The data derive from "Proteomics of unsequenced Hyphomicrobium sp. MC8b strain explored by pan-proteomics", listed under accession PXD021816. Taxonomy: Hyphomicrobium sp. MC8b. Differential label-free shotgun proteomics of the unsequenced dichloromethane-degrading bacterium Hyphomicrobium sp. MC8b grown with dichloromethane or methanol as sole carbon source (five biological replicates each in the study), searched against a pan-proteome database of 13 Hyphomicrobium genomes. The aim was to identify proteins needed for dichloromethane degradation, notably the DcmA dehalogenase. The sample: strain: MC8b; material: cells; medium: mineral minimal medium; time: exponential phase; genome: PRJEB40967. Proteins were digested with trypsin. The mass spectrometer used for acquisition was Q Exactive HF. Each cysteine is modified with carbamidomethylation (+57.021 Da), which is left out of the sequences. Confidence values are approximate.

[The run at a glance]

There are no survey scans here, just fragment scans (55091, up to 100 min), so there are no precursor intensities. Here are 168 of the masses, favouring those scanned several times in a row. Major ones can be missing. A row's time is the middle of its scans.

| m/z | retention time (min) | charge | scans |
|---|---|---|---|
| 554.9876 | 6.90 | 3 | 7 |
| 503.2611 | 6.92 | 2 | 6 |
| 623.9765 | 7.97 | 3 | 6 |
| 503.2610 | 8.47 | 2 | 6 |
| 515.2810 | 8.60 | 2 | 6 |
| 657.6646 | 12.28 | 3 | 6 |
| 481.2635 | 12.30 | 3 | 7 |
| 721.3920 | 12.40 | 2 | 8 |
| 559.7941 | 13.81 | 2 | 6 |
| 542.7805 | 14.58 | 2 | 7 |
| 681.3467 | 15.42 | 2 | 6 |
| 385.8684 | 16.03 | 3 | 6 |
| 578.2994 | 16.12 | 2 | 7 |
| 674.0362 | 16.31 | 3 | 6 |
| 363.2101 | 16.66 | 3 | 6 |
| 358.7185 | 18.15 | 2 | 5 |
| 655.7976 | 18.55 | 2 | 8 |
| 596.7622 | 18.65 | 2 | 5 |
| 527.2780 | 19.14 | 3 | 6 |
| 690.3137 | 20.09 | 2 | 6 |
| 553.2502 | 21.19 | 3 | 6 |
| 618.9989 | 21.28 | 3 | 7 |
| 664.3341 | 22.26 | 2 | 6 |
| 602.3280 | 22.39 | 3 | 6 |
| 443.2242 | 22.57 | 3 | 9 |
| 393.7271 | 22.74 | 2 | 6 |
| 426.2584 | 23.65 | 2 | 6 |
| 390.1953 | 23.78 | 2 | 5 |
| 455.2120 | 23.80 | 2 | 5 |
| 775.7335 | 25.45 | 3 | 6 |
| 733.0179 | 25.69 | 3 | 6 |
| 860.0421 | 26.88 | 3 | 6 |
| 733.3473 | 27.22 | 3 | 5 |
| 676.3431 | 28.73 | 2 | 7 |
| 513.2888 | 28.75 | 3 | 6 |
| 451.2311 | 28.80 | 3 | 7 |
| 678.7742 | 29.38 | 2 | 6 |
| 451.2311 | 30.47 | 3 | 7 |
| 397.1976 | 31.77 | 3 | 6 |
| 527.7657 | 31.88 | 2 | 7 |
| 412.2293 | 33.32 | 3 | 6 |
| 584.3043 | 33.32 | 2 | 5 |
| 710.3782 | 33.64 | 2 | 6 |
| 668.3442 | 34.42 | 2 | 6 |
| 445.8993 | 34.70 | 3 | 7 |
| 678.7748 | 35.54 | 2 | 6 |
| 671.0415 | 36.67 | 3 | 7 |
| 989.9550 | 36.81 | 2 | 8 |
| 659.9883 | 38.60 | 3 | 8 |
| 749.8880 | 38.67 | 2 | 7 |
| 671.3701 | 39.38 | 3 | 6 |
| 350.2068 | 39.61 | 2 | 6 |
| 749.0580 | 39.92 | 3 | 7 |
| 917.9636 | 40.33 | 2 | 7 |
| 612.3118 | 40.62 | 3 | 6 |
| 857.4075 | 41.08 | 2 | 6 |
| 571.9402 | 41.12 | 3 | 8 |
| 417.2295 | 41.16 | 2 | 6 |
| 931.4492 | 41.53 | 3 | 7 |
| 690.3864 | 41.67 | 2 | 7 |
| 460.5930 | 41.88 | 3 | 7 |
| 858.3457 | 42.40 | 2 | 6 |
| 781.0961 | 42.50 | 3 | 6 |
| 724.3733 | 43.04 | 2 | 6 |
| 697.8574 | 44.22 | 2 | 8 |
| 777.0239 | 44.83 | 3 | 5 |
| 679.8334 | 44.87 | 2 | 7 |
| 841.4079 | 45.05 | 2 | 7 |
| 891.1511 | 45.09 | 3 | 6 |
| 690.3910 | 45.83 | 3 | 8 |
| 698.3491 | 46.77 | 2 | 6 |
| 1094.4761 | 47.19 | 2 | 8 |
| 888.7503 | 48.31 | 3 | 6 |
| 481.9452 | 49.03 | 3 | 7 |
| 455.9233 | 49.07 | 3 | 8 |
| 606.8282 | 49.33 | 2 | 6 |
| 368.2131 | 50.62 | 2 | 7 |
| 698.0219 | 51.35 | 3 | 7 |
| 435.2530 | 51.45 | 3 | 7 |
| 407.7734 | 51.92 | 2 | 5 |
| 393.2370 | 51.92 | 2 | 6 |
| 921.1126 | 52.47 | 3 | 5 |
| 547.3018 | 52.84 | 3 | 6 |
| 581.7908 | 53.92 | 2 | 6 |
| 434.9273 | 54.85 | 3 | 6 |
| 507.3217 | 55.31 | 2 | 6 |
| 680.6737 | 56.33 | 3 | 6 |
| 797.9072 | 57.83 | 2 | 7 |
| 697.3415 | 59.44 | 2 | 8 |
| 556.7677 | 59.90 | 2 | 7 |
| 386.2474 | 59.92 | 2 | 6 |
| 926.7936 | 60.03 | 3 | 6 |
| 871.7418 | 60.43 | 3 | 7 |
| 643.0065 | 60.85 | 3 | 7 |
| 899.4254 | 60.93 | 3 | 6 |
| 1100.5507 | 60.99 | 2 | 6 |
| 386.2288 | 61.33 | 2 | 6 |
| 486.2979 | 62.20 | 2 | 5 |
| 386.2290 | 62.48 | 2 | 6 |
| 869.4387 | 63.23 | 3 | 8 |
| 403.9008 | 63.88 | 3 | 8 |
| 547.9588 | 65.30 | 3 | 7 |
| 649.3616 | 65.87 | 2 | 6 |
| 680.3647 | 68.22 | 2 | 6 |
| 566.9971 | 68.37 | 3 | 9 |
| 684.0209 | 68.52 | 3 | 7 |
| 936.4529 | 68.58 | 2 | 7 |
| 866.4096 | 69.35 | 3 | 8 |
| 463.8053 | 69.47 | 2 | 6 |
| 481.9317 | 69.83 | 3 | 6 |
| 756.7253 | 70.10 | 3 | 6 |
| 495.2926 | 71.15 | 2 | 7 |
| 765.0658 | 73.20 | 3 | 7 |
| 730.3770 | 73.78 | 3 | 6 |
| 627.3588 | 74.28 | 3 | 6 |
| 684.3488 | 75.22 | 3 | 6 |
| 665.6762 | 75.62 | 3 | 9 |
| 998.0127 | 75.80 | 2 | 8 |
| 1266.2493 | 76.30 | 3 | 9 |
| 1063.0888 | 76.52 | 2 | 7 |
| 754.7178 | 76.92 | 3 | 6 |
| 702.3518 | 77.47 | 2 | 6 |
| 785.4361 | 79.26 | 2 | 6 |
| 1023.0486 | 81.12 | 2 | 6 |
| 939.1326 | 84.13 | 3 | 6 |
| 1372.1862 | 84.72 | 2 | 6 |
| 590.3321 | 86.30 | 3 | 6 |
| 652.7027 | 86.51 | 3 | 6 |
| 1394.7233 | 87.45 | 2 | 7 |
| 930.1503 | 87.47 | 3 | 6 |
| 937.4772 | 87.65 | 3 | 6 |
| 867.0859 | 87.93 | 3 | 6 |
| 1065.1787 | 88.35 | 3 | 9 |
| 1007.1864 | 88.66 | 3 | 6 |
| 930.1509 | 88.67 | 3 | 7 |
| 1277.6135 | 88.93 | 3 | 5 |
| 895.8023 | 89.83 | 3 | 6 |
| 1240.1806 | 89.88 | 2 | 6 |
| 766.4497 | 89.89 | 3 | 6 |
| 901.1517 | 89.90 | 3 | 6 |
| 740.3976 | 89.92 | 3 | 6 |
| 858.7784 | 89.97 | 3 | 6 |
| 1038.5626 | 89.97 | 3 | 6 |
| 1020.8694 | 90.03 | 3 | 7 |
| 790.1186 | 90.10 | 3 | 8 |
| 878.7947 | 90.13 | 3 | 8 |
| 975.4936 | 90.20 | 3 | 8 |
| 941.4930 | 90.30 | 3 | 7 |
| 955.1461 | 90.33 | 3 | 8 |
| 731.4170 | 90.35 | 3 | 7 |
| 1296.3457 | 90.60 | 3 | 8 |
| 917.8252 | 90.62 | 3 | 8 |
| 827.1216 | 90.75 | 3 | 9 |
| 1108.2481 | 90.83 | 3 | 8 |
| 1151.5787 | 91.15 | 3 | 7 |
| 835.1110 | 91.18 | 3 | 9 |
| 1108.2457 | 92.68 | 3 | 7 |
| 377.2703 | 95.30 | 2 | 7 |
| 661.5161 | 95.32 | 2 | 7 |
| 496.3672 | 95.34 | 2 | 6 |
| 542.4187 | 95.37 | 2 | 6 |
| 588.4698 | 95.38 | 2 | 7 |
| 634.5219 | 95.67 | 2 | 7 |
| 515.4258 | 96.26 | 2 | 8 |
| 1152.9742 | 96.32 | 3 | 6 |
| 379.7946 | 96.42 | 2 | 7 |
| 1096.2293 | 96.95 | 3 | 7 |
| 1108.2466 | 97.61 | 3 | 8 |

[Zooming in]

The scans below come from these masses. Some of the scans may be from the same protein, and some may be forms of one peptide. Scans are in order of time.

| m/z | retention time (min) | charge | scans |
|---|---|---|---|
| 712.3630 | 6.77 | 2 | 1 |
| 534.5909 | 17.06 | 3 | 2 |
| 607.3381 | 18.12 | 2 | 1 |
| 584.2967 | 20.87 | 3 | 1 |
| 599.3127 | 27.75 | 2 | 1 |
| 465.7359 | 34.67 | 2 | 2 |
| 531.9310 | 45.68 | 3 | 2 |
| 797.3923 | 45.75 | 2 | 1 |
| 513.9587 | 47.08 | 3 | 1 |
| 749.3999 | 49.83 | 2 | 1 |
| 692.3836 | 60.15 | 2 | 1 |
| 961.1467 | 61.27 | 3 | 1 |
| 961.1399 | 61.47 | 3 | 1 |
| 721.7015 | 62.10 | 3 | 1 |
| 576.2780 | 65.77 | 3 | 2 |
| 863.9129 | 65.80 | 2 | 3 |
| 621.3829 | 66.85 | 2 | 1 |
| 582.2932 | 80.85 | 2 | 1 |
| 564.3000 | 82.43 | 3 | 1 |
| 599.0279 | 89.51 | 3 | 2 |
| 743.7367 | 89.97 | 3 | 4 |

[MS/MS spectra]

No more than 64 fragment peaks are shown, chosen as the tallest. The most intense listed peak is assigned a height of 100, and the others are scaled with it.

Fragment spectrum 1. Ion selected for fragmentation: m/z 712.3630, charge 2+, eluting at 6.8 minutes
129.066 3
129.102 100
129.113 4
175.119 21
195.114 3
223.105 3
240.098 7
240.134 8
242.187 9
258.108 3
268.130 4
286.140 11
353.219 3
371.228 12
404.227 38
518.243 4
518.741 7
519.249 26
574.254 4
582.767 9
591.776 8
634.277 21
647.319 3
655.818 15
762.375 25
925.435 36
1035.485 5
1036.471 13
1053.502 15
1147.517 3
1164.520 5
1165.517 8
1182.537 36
Leading candidate: IKEQYKDDTQR [very strong, 99%]
Interpreted peaks: 175.119 y1 | 404.227 y3 | 519.249 y4 | 634.277 y5 | 762.375 y6 | 925.435 y7 | 1053.502 y8 | 1182.537 y9 | 591.776 y9²⁺ | 655.818 y10²⁺ | 242.187 b2 | 371.228 b3 | 1035.485 y8-H2O | 1036.471 y8-NH3 | 518.243 y8-H2O²⁺ | 518.741 y8-NH3²⁺ | 1164.520 y9-H2O | 1165.517 y9-NH3 | 582.767 y9-H2O²⁺ | 647.319 y10-NH3²⁺ | 353.219 b3-H2O | 240.098 int(EQ-H2O) | 258.108 int(EQ) | 129.113 imm R

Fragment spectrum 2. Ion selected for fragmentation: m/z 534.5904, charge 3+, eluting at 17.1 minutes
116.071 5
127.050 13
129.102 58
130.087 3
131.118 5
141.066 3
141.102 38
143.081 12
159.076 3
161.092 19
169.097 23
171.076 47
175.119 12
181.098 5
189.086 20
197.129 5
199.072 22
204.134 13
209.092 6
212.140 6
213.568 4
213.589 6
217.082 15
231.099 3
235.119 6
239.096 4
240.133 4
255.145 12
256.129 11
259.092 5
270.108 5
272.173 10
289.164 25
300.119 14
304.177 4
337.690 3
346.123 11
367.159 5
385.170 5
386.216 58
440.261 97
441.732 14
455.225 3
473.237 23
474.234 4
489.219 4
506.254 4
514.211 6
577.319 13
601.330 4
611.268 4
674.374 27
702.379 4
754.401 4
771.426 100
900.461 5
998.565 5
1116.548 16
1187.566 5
Leading candidate: not identified

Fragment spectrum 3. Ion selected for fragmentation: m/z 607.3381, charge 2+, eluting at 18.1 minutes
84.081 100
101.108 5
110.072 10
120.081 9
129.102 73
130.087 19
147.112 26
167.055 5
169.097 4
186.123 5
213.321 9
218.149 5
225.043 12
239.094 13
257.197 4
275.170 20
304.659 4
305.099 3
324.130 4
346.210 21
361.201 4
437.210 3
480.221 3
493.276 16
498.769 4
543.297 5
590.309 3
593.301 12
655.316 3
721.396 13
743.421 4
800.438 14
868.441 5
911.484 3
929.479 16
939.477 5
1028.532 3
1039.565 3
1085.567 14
Leading candidate: KGVEGHLFAGAK [very strong, 99%]
Interpreted peaks: 147.112 y1 | 218.149 y2 | 275.170 y3 | 346.210 y4 | 493.276 y5 | 743.421 y7 | 800.438 y8 | 929.479 y9 | 1085.567 y11 | 186.123 b2 | 304.659 b6²⁺ | 721.396 b7 | 361.201 b7²⁺ | 498.769 b10²⁺ | 129.102 y1-H2O | 130.087 y1-NH3 | 169.097 b2-NH3 | 590.309 b6-H2O | 101.108 a1 | 257.197 a3 | 324.130 int(EGH) | 437.210 int(EGHL) | 84.081 imm K-NH3 | 110.072 imm H | 120.081 imm F

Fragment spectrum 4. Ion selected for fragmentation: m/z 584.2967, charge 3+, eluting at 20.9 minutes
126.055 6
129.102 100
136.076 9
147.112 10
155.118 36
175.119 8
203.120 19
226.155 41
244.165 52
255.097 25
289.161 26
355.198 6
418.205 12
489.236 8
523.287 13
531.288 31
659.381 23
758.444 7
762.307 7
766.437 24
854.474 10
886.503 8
Leading candidate: VMKETDCGAVKLEGGR with an M+1 precursor [strong, 90%]
Interpreted peaks: 175.119 y1 | 289.161 y3 | 418.205 y4 | 531.288 y5 | 659.381 y6 | 758.444 y7 | 886.503 y9 | 203.120 a2

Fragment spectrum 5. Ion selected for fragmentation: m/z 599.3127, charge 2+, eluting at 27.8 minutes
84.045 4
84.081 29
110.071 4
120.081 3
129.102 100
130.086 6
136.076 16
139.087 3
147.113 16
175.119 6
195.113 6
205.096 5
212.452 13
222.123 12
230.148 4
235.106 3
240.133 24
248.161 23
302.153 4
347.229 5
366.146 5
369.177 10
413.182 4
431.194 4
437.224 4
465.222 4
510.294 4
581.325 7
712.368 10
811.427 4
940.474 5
Leading candidate: EKEVMAYVTK [very strong, 99%]
Interpreted peaks: 147.113 y1 | 248.161 y2 | 347.229 y3 | 510.294 y4 | 581.325 y5 | 712.368 y6 | 811.427 y7 | 940.474 y8 | 129.102 y1-H2O | 130.086 y1-NH3 | 240.133 b2-H2O | 369.177 b3-H2O | 230.148 a2 | 302.153 int(VMA) | 366.146 int(MAY) | 431.194 int(EVMA) | 84.045 imm E-H2O | 84.081 imm K-NH3 | 136.076 imm Y

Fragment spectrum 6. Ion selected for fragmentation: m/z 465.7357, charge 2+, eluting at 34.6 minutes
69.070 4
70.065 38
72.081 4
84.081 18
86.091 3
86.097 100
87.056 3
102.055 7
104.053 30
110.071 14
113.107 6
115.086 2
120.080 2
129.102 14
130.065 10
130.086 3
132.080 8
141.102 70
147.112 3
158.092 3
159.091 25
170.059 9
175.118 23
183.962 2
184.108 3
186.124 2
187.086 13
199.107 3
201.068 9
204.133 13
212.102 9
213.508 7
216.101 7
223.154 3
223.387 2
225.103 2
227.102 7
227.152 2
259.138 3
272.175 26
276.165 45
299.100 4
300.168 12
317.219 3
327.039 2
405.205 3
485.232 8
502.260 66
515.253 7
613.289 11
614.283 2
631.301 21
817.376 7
Leading candidate: IWEPETR [very strong, 99%]
Interpreted peaks: 175.118 y1 | 276.165 y2 | 405.205 y3 | 502.260 y4 | 631.301 y5 | 817.376 y6 | 300.168 b2 | 158.092 y1-NH3 | 259.138 y2-NH3 | 485.232 y4-NH3 | 613.289 y5-H2O | 272.175 a2 | 199.107 int(EP-CO) | 227.102 int(EP) | 70.065 imm P | 86.097 imm L/I | 102.055 imm E | 159.091 imm W

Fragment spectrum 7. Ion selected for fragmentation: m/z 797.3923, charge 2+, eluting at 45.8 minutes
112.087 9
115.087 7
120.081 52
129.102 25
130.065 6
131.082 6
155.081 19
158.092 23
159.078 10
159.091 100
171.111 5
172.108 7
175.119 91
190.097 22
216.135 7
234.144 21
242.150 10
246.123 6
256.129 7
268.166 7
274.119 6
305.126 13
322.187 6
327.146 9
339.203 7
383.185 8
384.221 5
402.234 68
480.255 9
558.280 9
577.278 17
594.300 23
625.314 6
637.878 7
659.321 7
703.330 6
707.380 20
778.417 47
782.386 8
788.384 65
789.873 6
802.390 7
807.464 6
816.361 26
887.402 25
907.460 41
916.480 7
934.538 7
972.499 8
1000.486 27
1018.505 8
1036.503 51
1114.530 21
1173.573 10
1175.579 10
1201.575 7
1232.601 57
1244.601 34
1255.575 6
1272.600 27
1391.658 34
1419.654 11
Leading candidate: ASWGREQ(deam)ALNSAFR [very strong, 99%]
Interpreted peaks: 175.119 y1 | 322.187 y2 | 480.255 y4 | 594.300 y5 | 707.380 y6 | 778.417 y7 | 907.460 y8 | 1036.503 y9 | 625.314 y11²⁺ | 159.078 b2 | 558.280 b5 | 816.361 b7 | 887.402 b8 | 1000.486 b9 | 1114.530 b10 | 1201.575 b11 | 1272.600 b12 | 1419.654 b13 | 158.092 y1-NH3 | 577.278 y5-NH3 | 1018.505 y9-H2O | 1175.579 y10-NH3 | 1232.601 y11-NH3 | 327.146 b3-H2O | 1255.575 b12-NH3 | 131.082 a2 | 1244.601 a12 | 788.384 precursor-H2O²⁺ | 246.123 int(SW-CO) | 274.119 int(SW) | 112.087 imm R-NH3 | 120.081 imm F | 159.091 imm W

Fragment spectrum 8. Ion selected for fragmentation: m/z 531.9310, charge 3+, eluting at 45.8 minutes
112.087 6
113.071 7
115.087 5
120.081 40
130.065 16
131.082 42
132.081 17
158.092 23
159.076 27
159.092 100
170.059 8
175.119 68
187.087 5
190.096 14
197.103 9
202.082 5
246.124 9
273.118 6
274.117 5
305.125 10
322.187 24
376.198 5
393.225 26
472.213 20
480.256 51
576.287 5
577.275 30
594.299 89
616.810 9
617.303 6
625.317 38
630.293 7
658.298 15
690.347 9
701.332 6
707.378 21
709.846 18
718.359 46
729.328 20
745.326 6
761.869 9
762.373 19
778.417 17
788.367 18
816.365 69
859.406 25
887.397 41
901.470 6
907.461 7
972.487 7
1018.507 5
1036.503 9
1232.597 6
The same neutral mass as scan 7, at another charge and at about the same time. Recurring here: scan 7's y2, y4, y5, y6, y7, y8, y9 and y11²⁺.
Leading candidate: ASWGREQ(deam)ALNSAFR [very strong, 99%]
Interpreted peaks: 175.119 y1 | 322.187 y2 | 393.225 y3 | 480.256 y4 | 594.299 y5 | 707.378 y6 | 778.417 y7 | 907.461 y8 | 1036.503 y9 | 625.317 y11²⁺ | 718.359 y12²⁺ | 761.869 y13²⁺ | 159.076 b2 | 816.365 b7 | 887.397 b8 | 158.092 y1-NH3 | 376.198 y3-NH3 | 576.287 y5-H2O | 577.275 y5-NH3 | 690.347 y6-NH3 | 1018.507 y9-H2O | 1232.597 y11-NH3 | 616.810 y11-NH3²⁺ | 709.846 y12-NH3²⁺ | 701.332 b13-H2O²⁺ | 131.082 a2 | 788.367 a7 | 859.406 a8 | 202.082 int(NS) | 246.124 int(SW-CO) | 273.118 int(NSA) | 274.117 int(SW) | 472.213 int(GREQ(deam)) | 112.087 imm R-NH3 | 120.081 imm F | 159.092 imm W

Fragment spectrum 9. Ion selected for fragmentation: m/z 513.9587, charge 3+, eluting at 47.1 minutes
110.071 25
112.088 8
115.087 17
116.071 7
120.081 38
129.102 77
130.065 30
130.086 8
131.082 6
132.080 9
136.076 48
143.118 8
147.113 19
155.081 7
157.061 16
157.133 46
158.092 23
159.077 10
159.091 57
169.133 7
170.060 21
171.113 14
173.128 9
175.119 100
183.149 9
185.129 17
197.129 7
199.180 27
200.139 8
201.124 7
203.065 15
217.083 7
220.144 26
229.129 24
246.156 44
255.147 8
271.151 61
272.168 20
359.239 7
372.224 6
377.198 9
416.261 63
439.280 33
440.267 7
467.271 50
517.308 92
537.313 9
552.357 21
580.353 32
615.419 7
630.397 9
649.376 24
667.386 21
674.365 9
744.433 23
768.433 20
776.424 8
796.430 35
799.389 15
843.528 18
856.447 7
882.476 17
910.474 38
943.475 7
Leading candidate: RNPVLSENLTGLAR [very strong, 99%]
Interpreted peaks: 175.119 y1 | 246.156 y2 | 359.239 y3 | 416.261 y4 | 517.308 y5 | 630.397 y6 | 744.433 y7 | 271.151 b2 | 467.271 b4 | 580.353 b5 | 667.386 b6 | 796.430 b7 | 910.474 b8 | 158.092 y1-NH3 | 229.129 y2-NH3 | 856.447 y8-NH3 | 943.475 y9-NH3 | 649.376 b6-H2O | 674.365 b13-H2O²⁺ | 439.280 a4 | 552.357 a5 | 768.433 a7 | 882.476 a8 | 131.082 int(TG-CO) | 143.118 int(GL-CO) | 157.133 int(LA-CO) | 159.077 int(TG) | 169.133 int(PV-CO) | 171.113 int(GL) | 173.128 int(LS-CO) | 185.129 int(LA) | 197.129 int(PV) | 201.124 int(LS) | 217.083 int(SE) | 112.088 imm R-NH3

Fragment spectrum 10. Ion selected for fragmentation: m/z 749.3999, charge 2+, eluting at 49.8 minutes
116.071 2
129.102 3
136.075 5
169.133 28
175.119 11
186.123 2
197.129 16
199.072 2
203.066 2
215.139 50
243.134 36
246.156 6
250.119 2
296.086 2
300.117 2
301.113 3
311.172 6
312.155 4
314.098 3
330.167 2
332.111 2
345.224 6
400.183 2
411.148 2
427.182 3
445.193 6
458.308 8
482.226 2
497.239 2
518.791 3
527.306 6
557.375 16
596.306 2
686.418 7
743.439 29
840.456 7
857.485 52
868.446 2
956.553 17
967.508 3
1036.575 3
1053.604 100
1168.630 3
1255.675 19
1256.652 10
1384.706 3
Leading candidate: LESDGPALFHQKR [weak, 50%]
Interpreted peaks: 175.119 y1 | 1053.604 y9 | 527.306 y9²⁺ | 1168.630 y10 | 1255.675 y11 | 1384.706 y12 | 243.134 b2 | 330.167 b3 | 445.193 b4 | 1036.575 y9-NH3 | 518.791 y9-NH3²⁺ | 312.155 b3-H2O | 427.182 b4-H2O | 215.139 a2 | 203.066 int(SD) | 314.098 int(ESD-H2O) | 332.111 int(ESD)

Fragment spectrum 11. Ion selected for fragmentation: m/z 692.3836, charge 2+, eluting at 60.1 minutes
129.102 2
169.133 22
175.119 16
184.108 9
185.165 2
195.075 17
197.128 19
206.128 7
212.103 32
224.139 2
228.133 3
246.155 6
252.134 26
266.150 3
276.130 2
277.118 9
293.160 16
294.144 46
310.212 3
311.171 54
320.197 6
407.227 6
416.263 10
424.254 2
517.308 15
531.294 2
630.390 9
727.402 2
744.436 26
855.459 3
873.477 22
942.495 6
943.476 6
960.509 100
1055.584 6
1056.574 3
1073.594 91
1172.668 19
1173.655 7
Relative to scan 9, the neutral mass is about 156.10 Da lighter. The peaks in common include scan 9's y1, y2, y4, y5, y6 and y7. Moved by the same mass: scan 9's b4 to 311.171 (b3 here), b5 to 424.254 (b4 here).
Leading candidate: NPVLSENLTGLAR [very strong, 99%]
Interpreted peaks: 175.119 y1 | 246.155 y2 | 416.263 y4 | 517.308 y5 | 630.390 y6 | 744.436 y7 | 873.477 y8 | 960.509 y9 | 1073.594 y10 | 1172.668 y11 | 212.103 b2 | 311.171 b3 | 424.254 b4 | 727.402 y7-NH3 | 855.459 y8-H2O | 942.495 y9-H2O | 943.476 y9-NH3 | 1055.584 y10-H2O | 1056.574 y10-NH3 | 195.075 b2-NH3 | 293.160 b3-H2O | 294.144 b3-NH3 | 407.227 b4-NH3 | 184.108 a2 | 169.133 int(PV-CO) | 197.128 int(PV) | 228.133 int(NL) | 310.212 int(PVL)

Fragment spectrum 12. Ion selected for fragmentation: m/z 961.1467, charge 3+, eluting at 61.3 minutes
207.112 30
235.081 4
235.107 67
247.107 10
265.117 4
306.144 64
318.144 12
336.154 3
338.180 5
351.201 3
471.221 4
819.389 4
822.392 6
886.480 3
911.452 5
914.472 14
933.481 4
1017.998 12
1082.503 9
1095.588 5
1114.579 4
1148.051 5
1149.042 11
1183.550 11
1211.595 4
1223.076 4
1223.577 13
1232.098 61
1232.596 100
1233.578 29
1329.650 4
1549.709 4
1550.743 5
Leading candidate: AYALPAMENVALWHERDISHSSVER [strong, 90%]
Interpreted peaks: 914.472 y8 | 819.389 y13²⁺ | 911.452 y15²⁺ | 1017.998 y17²⁺ | 1148.051 y19²⁺ | 1183.550 y20²⁺ | 1232.098 y21²⁺ | 235.107 b2 | 306.144 b3 | 1223.076 y21-H2O²⁺ | 1223.577 y21-NH3²⁺ | 1550.743 b14-NH3 | 207.112 a2 | 338.180 int(ISH) | 1232.596 y21²⁺ M+1

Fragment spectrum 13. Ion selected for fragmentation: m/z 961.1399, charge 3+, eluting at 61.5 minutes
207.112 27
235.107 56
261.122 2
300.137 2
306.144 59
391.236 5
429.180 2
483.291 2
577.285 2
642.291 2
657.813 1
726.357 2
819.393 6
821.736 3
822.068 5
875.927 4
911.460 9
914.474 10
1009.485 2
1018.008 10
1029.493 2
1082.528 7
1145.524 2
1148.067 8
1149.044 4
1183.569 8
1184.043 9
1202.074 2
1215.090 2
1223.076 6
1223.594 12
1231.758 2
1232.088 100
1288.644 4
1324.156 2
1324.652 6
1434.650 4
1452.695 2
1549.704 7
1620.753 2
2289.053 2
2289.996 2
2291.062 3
The same precursor as scan 12 and at about the same time. Recurring here: that scan's b3, y8, y13²⁺, y15²⁺, y17²⁺, y19²⁺, y20²⁺ and y21²⁺.
Leading candidate: AYALPAMENVALWHERDISHSSVER [very strong, 99%]
Interpreted peaks: 577.285 y5 | 914.474 y8 | 1029.493 y9 | 657.813 y11²⁺ | 726.357 y12²⁺ | 819.393 y13²⁺ | 875.927 y14²⁺ | 911.460 y15²⁺ | 1018.008 y17²⁺ | 1082.528 y18²⁺ | 1148.067 y19²⁺ | 1183.569 y20²⁺ | 1232.088 y21²⁺ | 1288.644 y22²⁺ | 1324.156 y23²⁺ | 235.107 b2 | 306.144 b3 | 1434.650 y12-NH3 | 1620.753 y13-NH3 | 1009.485 y17-NH3²⁺ | 1223.076 y21-H2O²⁺ | 1223.594 y21-NH3²⁺ | 207.112 a2 | 300.137 int(PAM) | 429.180 int(PAME) | 642.291 int(PAMENV)

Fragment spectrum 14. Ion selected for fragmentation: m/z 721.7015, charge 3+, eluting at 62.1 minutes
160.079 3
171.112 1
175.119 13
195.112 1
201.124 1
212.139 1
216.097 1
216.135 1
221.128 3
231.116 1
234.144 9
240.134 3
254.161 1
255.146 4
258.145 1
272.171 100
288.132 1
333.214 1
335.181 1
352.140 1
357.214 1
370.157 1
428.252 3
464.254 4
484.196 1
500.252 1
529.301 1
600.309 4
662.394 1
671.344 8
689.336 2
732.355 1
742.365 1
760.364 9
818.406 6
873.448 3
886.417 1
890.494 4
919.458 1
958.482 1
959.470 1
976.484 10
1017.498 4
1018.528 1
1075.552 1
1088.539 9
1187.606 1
Leading candidate: KEVATCAISGAVGTFANVDPR [very strong, 99%]
Interpreted peaks: 175.119 y1 | 272.171 y2 | 600.309 y5 | 671.344 y6 | 818.406 y7 | 919.458 y8 | 976.484 y9 | 1075.552 y10 | 258.145 b2 | 357.214 b3 | 428.252 b4 | 529.301 b5 | 689.336 b6 | 760.364 b7 | 873.448 b8 | 1017.498 b10 | 1088.539 b11 | 1187.606 b12 | 254.161 y2-H2O | 255.146 y2-NH3 | 958.482 y9-H2O | 240.134 b2-H2O | 500.252 b10-H2O²⁺ | 171.112 int(VA) | 201.124 int(IS) | 216.097 int(SGA)

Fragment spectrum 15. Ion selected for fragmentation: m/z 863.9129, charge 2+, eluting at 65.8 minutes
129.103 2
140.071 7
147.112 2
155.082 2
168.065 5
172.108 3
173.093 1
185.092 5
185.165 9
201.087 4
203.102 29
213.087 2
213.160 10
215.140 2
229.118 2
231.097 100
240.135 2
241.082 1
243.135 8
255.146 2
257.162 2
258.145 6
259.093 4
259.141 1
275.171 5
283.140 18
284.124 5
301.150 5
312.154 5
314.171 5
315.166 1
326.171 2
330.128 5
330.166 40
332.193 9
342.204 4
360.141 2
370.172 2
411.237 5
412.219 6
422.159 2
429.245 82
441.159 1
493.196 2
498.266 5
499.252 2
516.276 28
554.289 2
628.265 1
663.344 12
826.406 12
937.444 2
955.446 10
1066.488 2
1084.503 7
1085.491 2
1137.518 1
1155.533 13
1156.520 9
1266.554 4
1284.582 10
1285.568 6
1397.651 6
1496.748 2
Leading candidate: TEVLEAEEYFSPGQK [very strong, 99%]
Interpreted peaks: 147.112 y1 | 275.171 y2 | 332.193 y3 | 429.245 y4 | 516.276 y5 | 663.344 y6 | 826.406 y7 | 955.446 y8 | 1084.503 y9 | 1155.533 y10 | 1284.582 y11 | 1397.651 y12 | 231.097 b2 | 330.166 b3 | 129.103 y1-H2O | 257.162 y2-H2O | 258.145 y2-NH3 | 315.166 y3-NH3 | 411.237 y4-H2O | 412.219 y4-NH3 | 498.266 y5-H2O | 499.252 y5-NH3 | 937.444 y8-H2O | 1066.488 y9-H2O | 1137.518 y10-H2O | 1266.554 y11-H2O | 213.087 b2-H2O | 312.154 b3-H2O | 554.289 b5-H2O | 203.102 a2 | 155.082 int(PG) | 173.093 int(EA-CO) | 185.092 int(SP) | 185.165 int(VL-CO) | 201.087 int(EA) | 213.160 int(VL) | 215.140 int(LE-CO) | 229.118 int(EV) | 241.082 int(EE-H2O) | 243.135 int(LE) | 259.093 int(EE) | 283.140 int(PGQ) | 314.171 int(LEA) | 330.128 int(EAE) | 342.204 int(EVL) | 370.172 int(SPGQ) | 422.159 int(EEY) | 493.196 int(AEEY)

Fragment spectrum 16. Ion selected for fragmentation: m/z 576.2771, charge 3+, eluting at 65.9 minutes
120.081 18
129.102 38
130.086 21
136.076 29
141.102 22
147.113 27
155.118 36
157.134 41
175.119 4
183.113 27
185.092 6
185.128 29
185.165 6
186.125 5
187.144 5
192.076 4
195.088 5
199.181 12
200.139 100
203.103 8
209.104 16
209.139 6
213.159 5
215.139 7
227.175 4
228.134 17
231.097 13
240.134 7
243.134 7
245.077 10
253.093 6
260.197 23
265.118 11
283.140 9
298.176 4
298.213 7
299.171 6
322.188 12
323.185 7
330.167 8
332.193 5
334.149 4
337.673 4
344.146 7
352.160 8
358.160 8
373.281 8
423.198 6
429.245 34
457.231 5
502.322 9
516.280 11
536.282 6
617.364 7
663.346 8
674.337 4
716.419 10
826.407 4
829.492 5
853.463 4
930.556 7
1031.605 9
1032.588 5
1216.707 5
The same neutral mass as scan 15, in a different charge state and at about the same time. The peaks in common include that scan's b2, b3, y1, y3, y4, y5, y6 and y7.
Leading candidate: TEVLEAEEYFSPGQK [very strong, 99%]
Interpreted peaks: 147.113 y1 | 332.193 y3 | 429.245 y4 | 516.280 y5 | 663.346 y6 | 826.407 y7 | 231.097 b2 | 330.167 b3 | 129.102 y1-H2O | 130.086 y1-NH3 | 203.103 a2 | 283.140 int(PGQ) | 120.081 imm F | 136.076 imm Y

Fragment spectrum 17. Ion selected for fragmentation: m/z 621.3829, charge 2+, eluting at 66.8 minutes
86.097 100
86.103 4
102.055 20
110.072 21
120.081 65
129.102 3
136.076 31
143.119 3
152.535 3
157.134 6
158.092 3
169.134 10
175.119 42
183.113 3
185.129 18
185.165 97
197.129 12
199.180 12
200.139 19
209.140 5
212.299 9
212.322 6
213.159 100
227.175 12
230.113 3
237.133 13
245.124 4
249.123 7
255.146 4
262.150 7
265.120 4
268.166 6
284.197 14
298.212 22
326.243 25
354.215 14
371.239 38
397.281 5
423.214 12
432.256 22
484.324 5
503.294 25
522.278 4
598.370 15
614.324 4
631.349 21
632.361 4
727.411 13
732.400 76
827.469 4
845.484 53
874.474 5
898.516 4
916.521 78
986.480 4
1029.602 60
Leading candidate: no reliable match

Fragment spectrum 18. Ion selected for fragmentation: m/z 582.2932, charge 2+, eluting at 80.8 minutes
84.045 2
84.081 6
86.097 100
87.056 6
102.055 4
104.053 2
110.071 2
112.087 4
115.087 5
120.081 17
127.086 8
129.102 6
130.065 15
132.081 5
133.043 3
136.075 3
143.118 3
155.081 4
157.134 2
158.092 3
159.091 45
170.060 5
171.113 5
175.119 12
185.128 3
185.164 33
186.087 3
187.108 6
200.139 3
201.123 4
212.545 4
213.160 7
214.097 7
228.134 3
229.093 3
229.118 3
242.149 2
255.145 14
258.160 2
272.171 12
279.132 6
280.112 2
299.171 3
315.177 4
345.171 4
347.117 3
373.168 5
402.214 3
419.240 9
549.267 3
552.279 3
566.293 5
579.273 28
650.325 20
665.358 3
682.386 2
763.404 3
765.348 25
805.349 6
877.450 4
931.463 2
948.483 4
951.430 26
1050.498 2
Leading candidate: IVWWCFPR [very strong, 99%]
Interpreted peaks: 175.119 y1 | 272.171 y2 | 419.240 y3 | 579.273 y4 | 765.348 y5 | 951.430 y6 | 1050.498 y7 | 213.160 b2 | 158.092 y1-NH3 | 255.145 y2-NH3 | 402.214 y3-NH3 | 185.164 a2 | 345.171 int(WW-CO) | 347.117 int(WC) | 373.168 int(WW) | 86.097 imm L/I | 112.087 imm R-NH3 | 120.081 imm F | 133.043 imm C(cam) | 159.091 imm W

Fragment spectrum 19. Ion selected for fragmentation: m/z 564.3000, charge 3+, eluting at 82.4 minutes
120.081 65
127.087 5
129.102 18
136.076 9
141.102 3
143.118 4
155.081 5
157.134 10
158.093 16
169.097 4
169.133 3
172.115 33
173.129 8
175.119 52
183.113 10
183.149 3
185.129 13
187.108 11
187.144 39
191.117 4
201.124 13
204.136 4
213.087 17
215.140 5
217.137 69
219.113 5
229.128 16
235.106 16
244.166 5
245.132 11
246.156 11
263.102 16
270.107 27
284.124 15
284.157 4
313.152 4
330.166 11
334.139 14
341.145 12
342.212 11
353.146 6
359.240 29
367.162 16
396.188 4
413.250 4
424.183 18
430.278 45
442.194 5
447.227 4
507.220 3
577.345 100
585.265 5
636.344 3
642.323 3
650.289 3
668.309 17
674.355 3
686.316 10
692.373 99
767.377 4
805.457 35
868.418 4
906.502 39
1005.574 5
Leading candidate: MIGPDATVTLDFALAR [very strong, 99%]
Interpreted peaks: 175.119 y1 | 246.156 y2 | 359.240 y3 | 430.278 y4 | 577.345 y5 | 692.373 y6 | 805.457 y7 | 906.502 y8 | 1005.574 y9 | 245.132 b2 | 585.265 b6 | 686.316 b7 | 158.093 y1-NH3 | 229.128 y2-NH3 | 342.212 y3-NH3 | 413.250 y4-NH3 | 668.309 b7-H2O | 767.377 b8-H2O | 868.418 b9-H2O | 217.137 a2 | 127.087 int(GP-CO) | 155.081 int(GP) | 157.134 int(AL-CO) | 173.129 int(TV-CO) | 183.113 int(TV-H2O) | 185.129 int(AL) | 187.144 int(TL-CO) | 191.117 int(FA-CO) | 201.124 int(TV) | 213.087 int(PD) | 215.140 int(TL) | 219.113 int(FA) | 235.106 int(DF-CO) | 263.102 int(DF) | 270.107 int(GPD) | 284.124 int(PDA) | 330.166 int(TLD) | 334.139 int(DFA) | 341.145 int(GPDA) | 447.227 int(LDFA) | 120.081 imm F

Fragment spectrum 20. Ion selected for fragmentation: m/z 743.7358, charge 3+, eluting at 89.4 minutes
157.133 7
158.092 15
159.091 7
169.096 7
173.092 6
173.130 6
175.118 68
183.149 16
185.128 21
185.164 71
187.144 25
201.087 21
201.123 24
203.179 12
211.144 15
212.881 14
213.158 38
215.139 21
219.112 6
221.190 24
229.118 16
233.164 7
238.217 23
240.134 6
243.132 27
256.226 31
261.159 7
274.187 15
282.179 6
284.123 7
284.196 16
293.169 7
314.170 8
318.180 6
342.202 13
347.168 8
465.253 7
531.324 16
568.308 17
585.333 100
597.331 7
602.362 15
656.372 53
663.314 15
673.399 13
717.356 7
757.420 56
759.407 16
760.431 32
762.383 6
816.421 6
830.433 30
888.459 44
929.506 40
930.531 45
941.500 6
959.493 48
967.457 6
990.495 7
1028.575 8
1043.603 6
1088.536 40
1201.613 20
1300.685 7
Leading candidate: LVAEAGAFAVVLEAMTAPLAER [very strong, 99%]
Interpreted peaks: 175.118 y1 | 585.333 y5 | 293.169 y5²⁺ | 656.372 y6 | 757.420 y7 | 888.459 y8 | 959.493 y9 | 1088.536 y10 | 1201.613 y11 | 1300.685 y12 | 213.158 b2 | 284.196 b3 | 759.407 b8 | 830.433 b9 | 929.506 b10 | 1028.575 b11 | 158.092 y1-NH3 | 568.308 y5-NH3 | 185.164 a2 | 157.133 int(LA-CO) | 169.096 int(AP) | 173.092 int(TA) | 183.149 int(PL-CO) | 185.128 int(LA) | 201.087 int(AE) | 211.144 int(PL) | 215.139 int(LE-CO) | 219.112 int(AF) | 243.132 int(LE) | 282.179 int(APL) | 314.170 int(LEA) | 318.180 int(FAV) | 342.202 int(VLE) | 347.168 int(AGAF)

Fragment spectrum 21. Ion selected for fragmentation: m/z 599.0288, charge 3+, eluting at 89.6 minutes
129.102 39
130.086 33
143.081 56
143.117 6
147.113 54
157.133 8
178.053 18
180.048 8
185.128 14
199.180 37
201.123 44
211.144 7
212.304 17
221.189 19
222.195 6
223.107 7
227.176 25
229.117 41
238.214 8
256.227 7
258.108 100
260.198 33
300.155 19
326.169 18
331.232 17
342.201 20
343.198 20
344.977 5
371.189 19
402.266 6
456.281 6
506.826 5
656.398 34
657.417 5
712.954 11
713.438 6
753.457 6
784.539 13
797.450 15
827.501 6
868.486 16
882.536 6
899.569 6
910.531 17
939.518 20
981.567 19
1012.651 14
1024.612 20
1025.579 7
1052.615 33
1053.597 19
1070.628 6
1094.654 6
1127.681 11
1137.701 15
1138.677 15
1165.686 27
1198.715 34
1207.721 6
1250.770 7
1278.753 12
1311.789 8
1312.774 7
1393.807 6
Leading candidate: AADLLIADLDRLLAALK [very strong, 99%]
Interpreted peaks: 147.113 y1 | 260.198 y2 | 331.232 y3 | 402.266 y4 | 784.539 y7 | 899.569 y8 | 1012.651 y9 | 506.826 y9²⁺ | 1127.681 y10 | 1198.715 y11 | 1311.789 y12 | 656.398 y12²⁺ | 712.954 y13²⁺ | 143.081 b2 | 258.108 b3 | 371.189 b4 | 1393.807 b13 | 129.102 y1-H2O | 130.086 y1-NH3 | 882.536 y8-NH3 | 343.198 a4 | 157.133 int(IA-CO) | 185.128 int(IA) | 199.180 int(LL-CO) | 201.123 int(DL-CO) | 227.176 int(LL) | 229.117 int(DL) | 300.155 int(ADL) | 342.201 int(DLL)

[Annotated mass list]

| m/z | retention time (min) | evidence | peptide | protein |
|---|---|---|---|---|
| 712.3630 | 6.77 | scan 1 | IKEQYKDDTQR | yidC |
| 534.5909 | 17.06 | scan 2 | unknown | - |
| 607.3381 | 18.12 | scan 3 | KGVEGHLFAGAK | yidC |
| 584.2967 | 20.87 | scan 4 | VMKETDCGAVKLEGGR with an M+1 precursor | panB |
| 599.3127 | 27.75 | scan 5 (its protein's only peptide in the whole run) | EKEVMAYVTK | Two-component response regulator, FixJ family, consists of REC and HTH domains (A0A1I7NQT7) (rests on one peptide) |
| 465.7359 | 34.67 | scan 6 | IWEPETR | Adenylosuccinate lyase (A0A1I7N3M6) |
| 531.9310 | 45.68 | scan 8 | ASWGREQ(deam)ALNSAFR | - |
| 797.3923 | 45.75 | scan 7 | ASWGREQ(deam)ALNSAFR | - |
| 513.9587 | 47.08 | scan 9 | RNPVLSENLTGLAR | Adenylosuccinate lyase (A0A1I7N3M6) |
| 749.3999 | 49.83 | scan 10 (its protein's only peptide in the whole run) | LESDGPALFHQKR (uncertain) | Putative colanic acid biosysnthesis UDP-glucose lipid carrier transferase (A0A1I7N6D8), if the peptide is right (rests on one peptide) |
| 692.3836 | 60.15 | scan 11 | NPVLSENLTGLAR | Adenylosuccinate lyase (A0A1I7N3M6) |
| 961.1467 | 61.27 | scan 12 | AYALPAMENVALWHERDISHSSVER | Adenylosuccinate lyase (A0A1I7N3M6) |
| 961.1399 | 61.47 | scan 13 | AYALPAMENVALWHERDISHSSVER | Adenylosuccinate lyase (A0A1I7N3M6) |
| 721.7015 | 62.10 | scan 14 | KEVATCAISGAVGTFANVDPR | Adenylosuccinate lyase (A0A1I7N3M6) |
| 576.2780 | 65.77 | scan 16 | TEVLEAEEYFSPGQK | Adenylosuccinate lyase (A0A1I7N3M6) |
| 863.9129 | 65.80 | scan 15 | TEVLEAEEYFSPGQK | Adenylosuccinate lyase (A0A1I7N3M6) |
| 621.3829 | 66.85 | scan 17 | unknown | - |
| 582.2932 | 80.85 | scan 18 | IVWWCFPR | Glucoamylase (Glucan-1,4-alpha-glucosidase), GH15 family (A0A1I7NDM0) |
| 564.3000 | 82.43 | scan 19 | MIGPDATVTLDFALAR | Adenylosuccinate lyase (A0A1I7N3M6) |
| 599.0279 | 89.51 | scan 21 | AADLLIADLDRLLAALK | Adenylosuccinate lyase (A0A1I7N3M6) |
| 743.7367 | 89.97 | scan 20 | LVAEAGAFAVVLEAMTAPLAER | panB |

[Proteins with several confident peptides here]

- Scans 1 and 3: 2 peptides of Membrane protein insertase YidC (yidC, N0BHD8, Hyphomicrobium denitrificans). These scans cover residues 338-349 and 435-445 of its 624 residues.
- Scans 4 and 20: 2 peptides of 3-methyl-2-oxobutanoate hydroxymethyltransferase (panB, A0A1I7NJC1, Hyphomicrobium facile). These scans cover residues 108-123 and 175-196 of its 293 residues.
- Scans 6, 9, 11, 12, 13, 14, 15, 16, 19 and 21: 8 peptides of Adenylosuccinate lyase (SAMN04488557_1209, A0A1I7N3M6, Hyphomicrobium facile). These scans cover residues 13-19, 112-128, 176-196, 249-263, 272-285 and 289-329 of its 435 residues.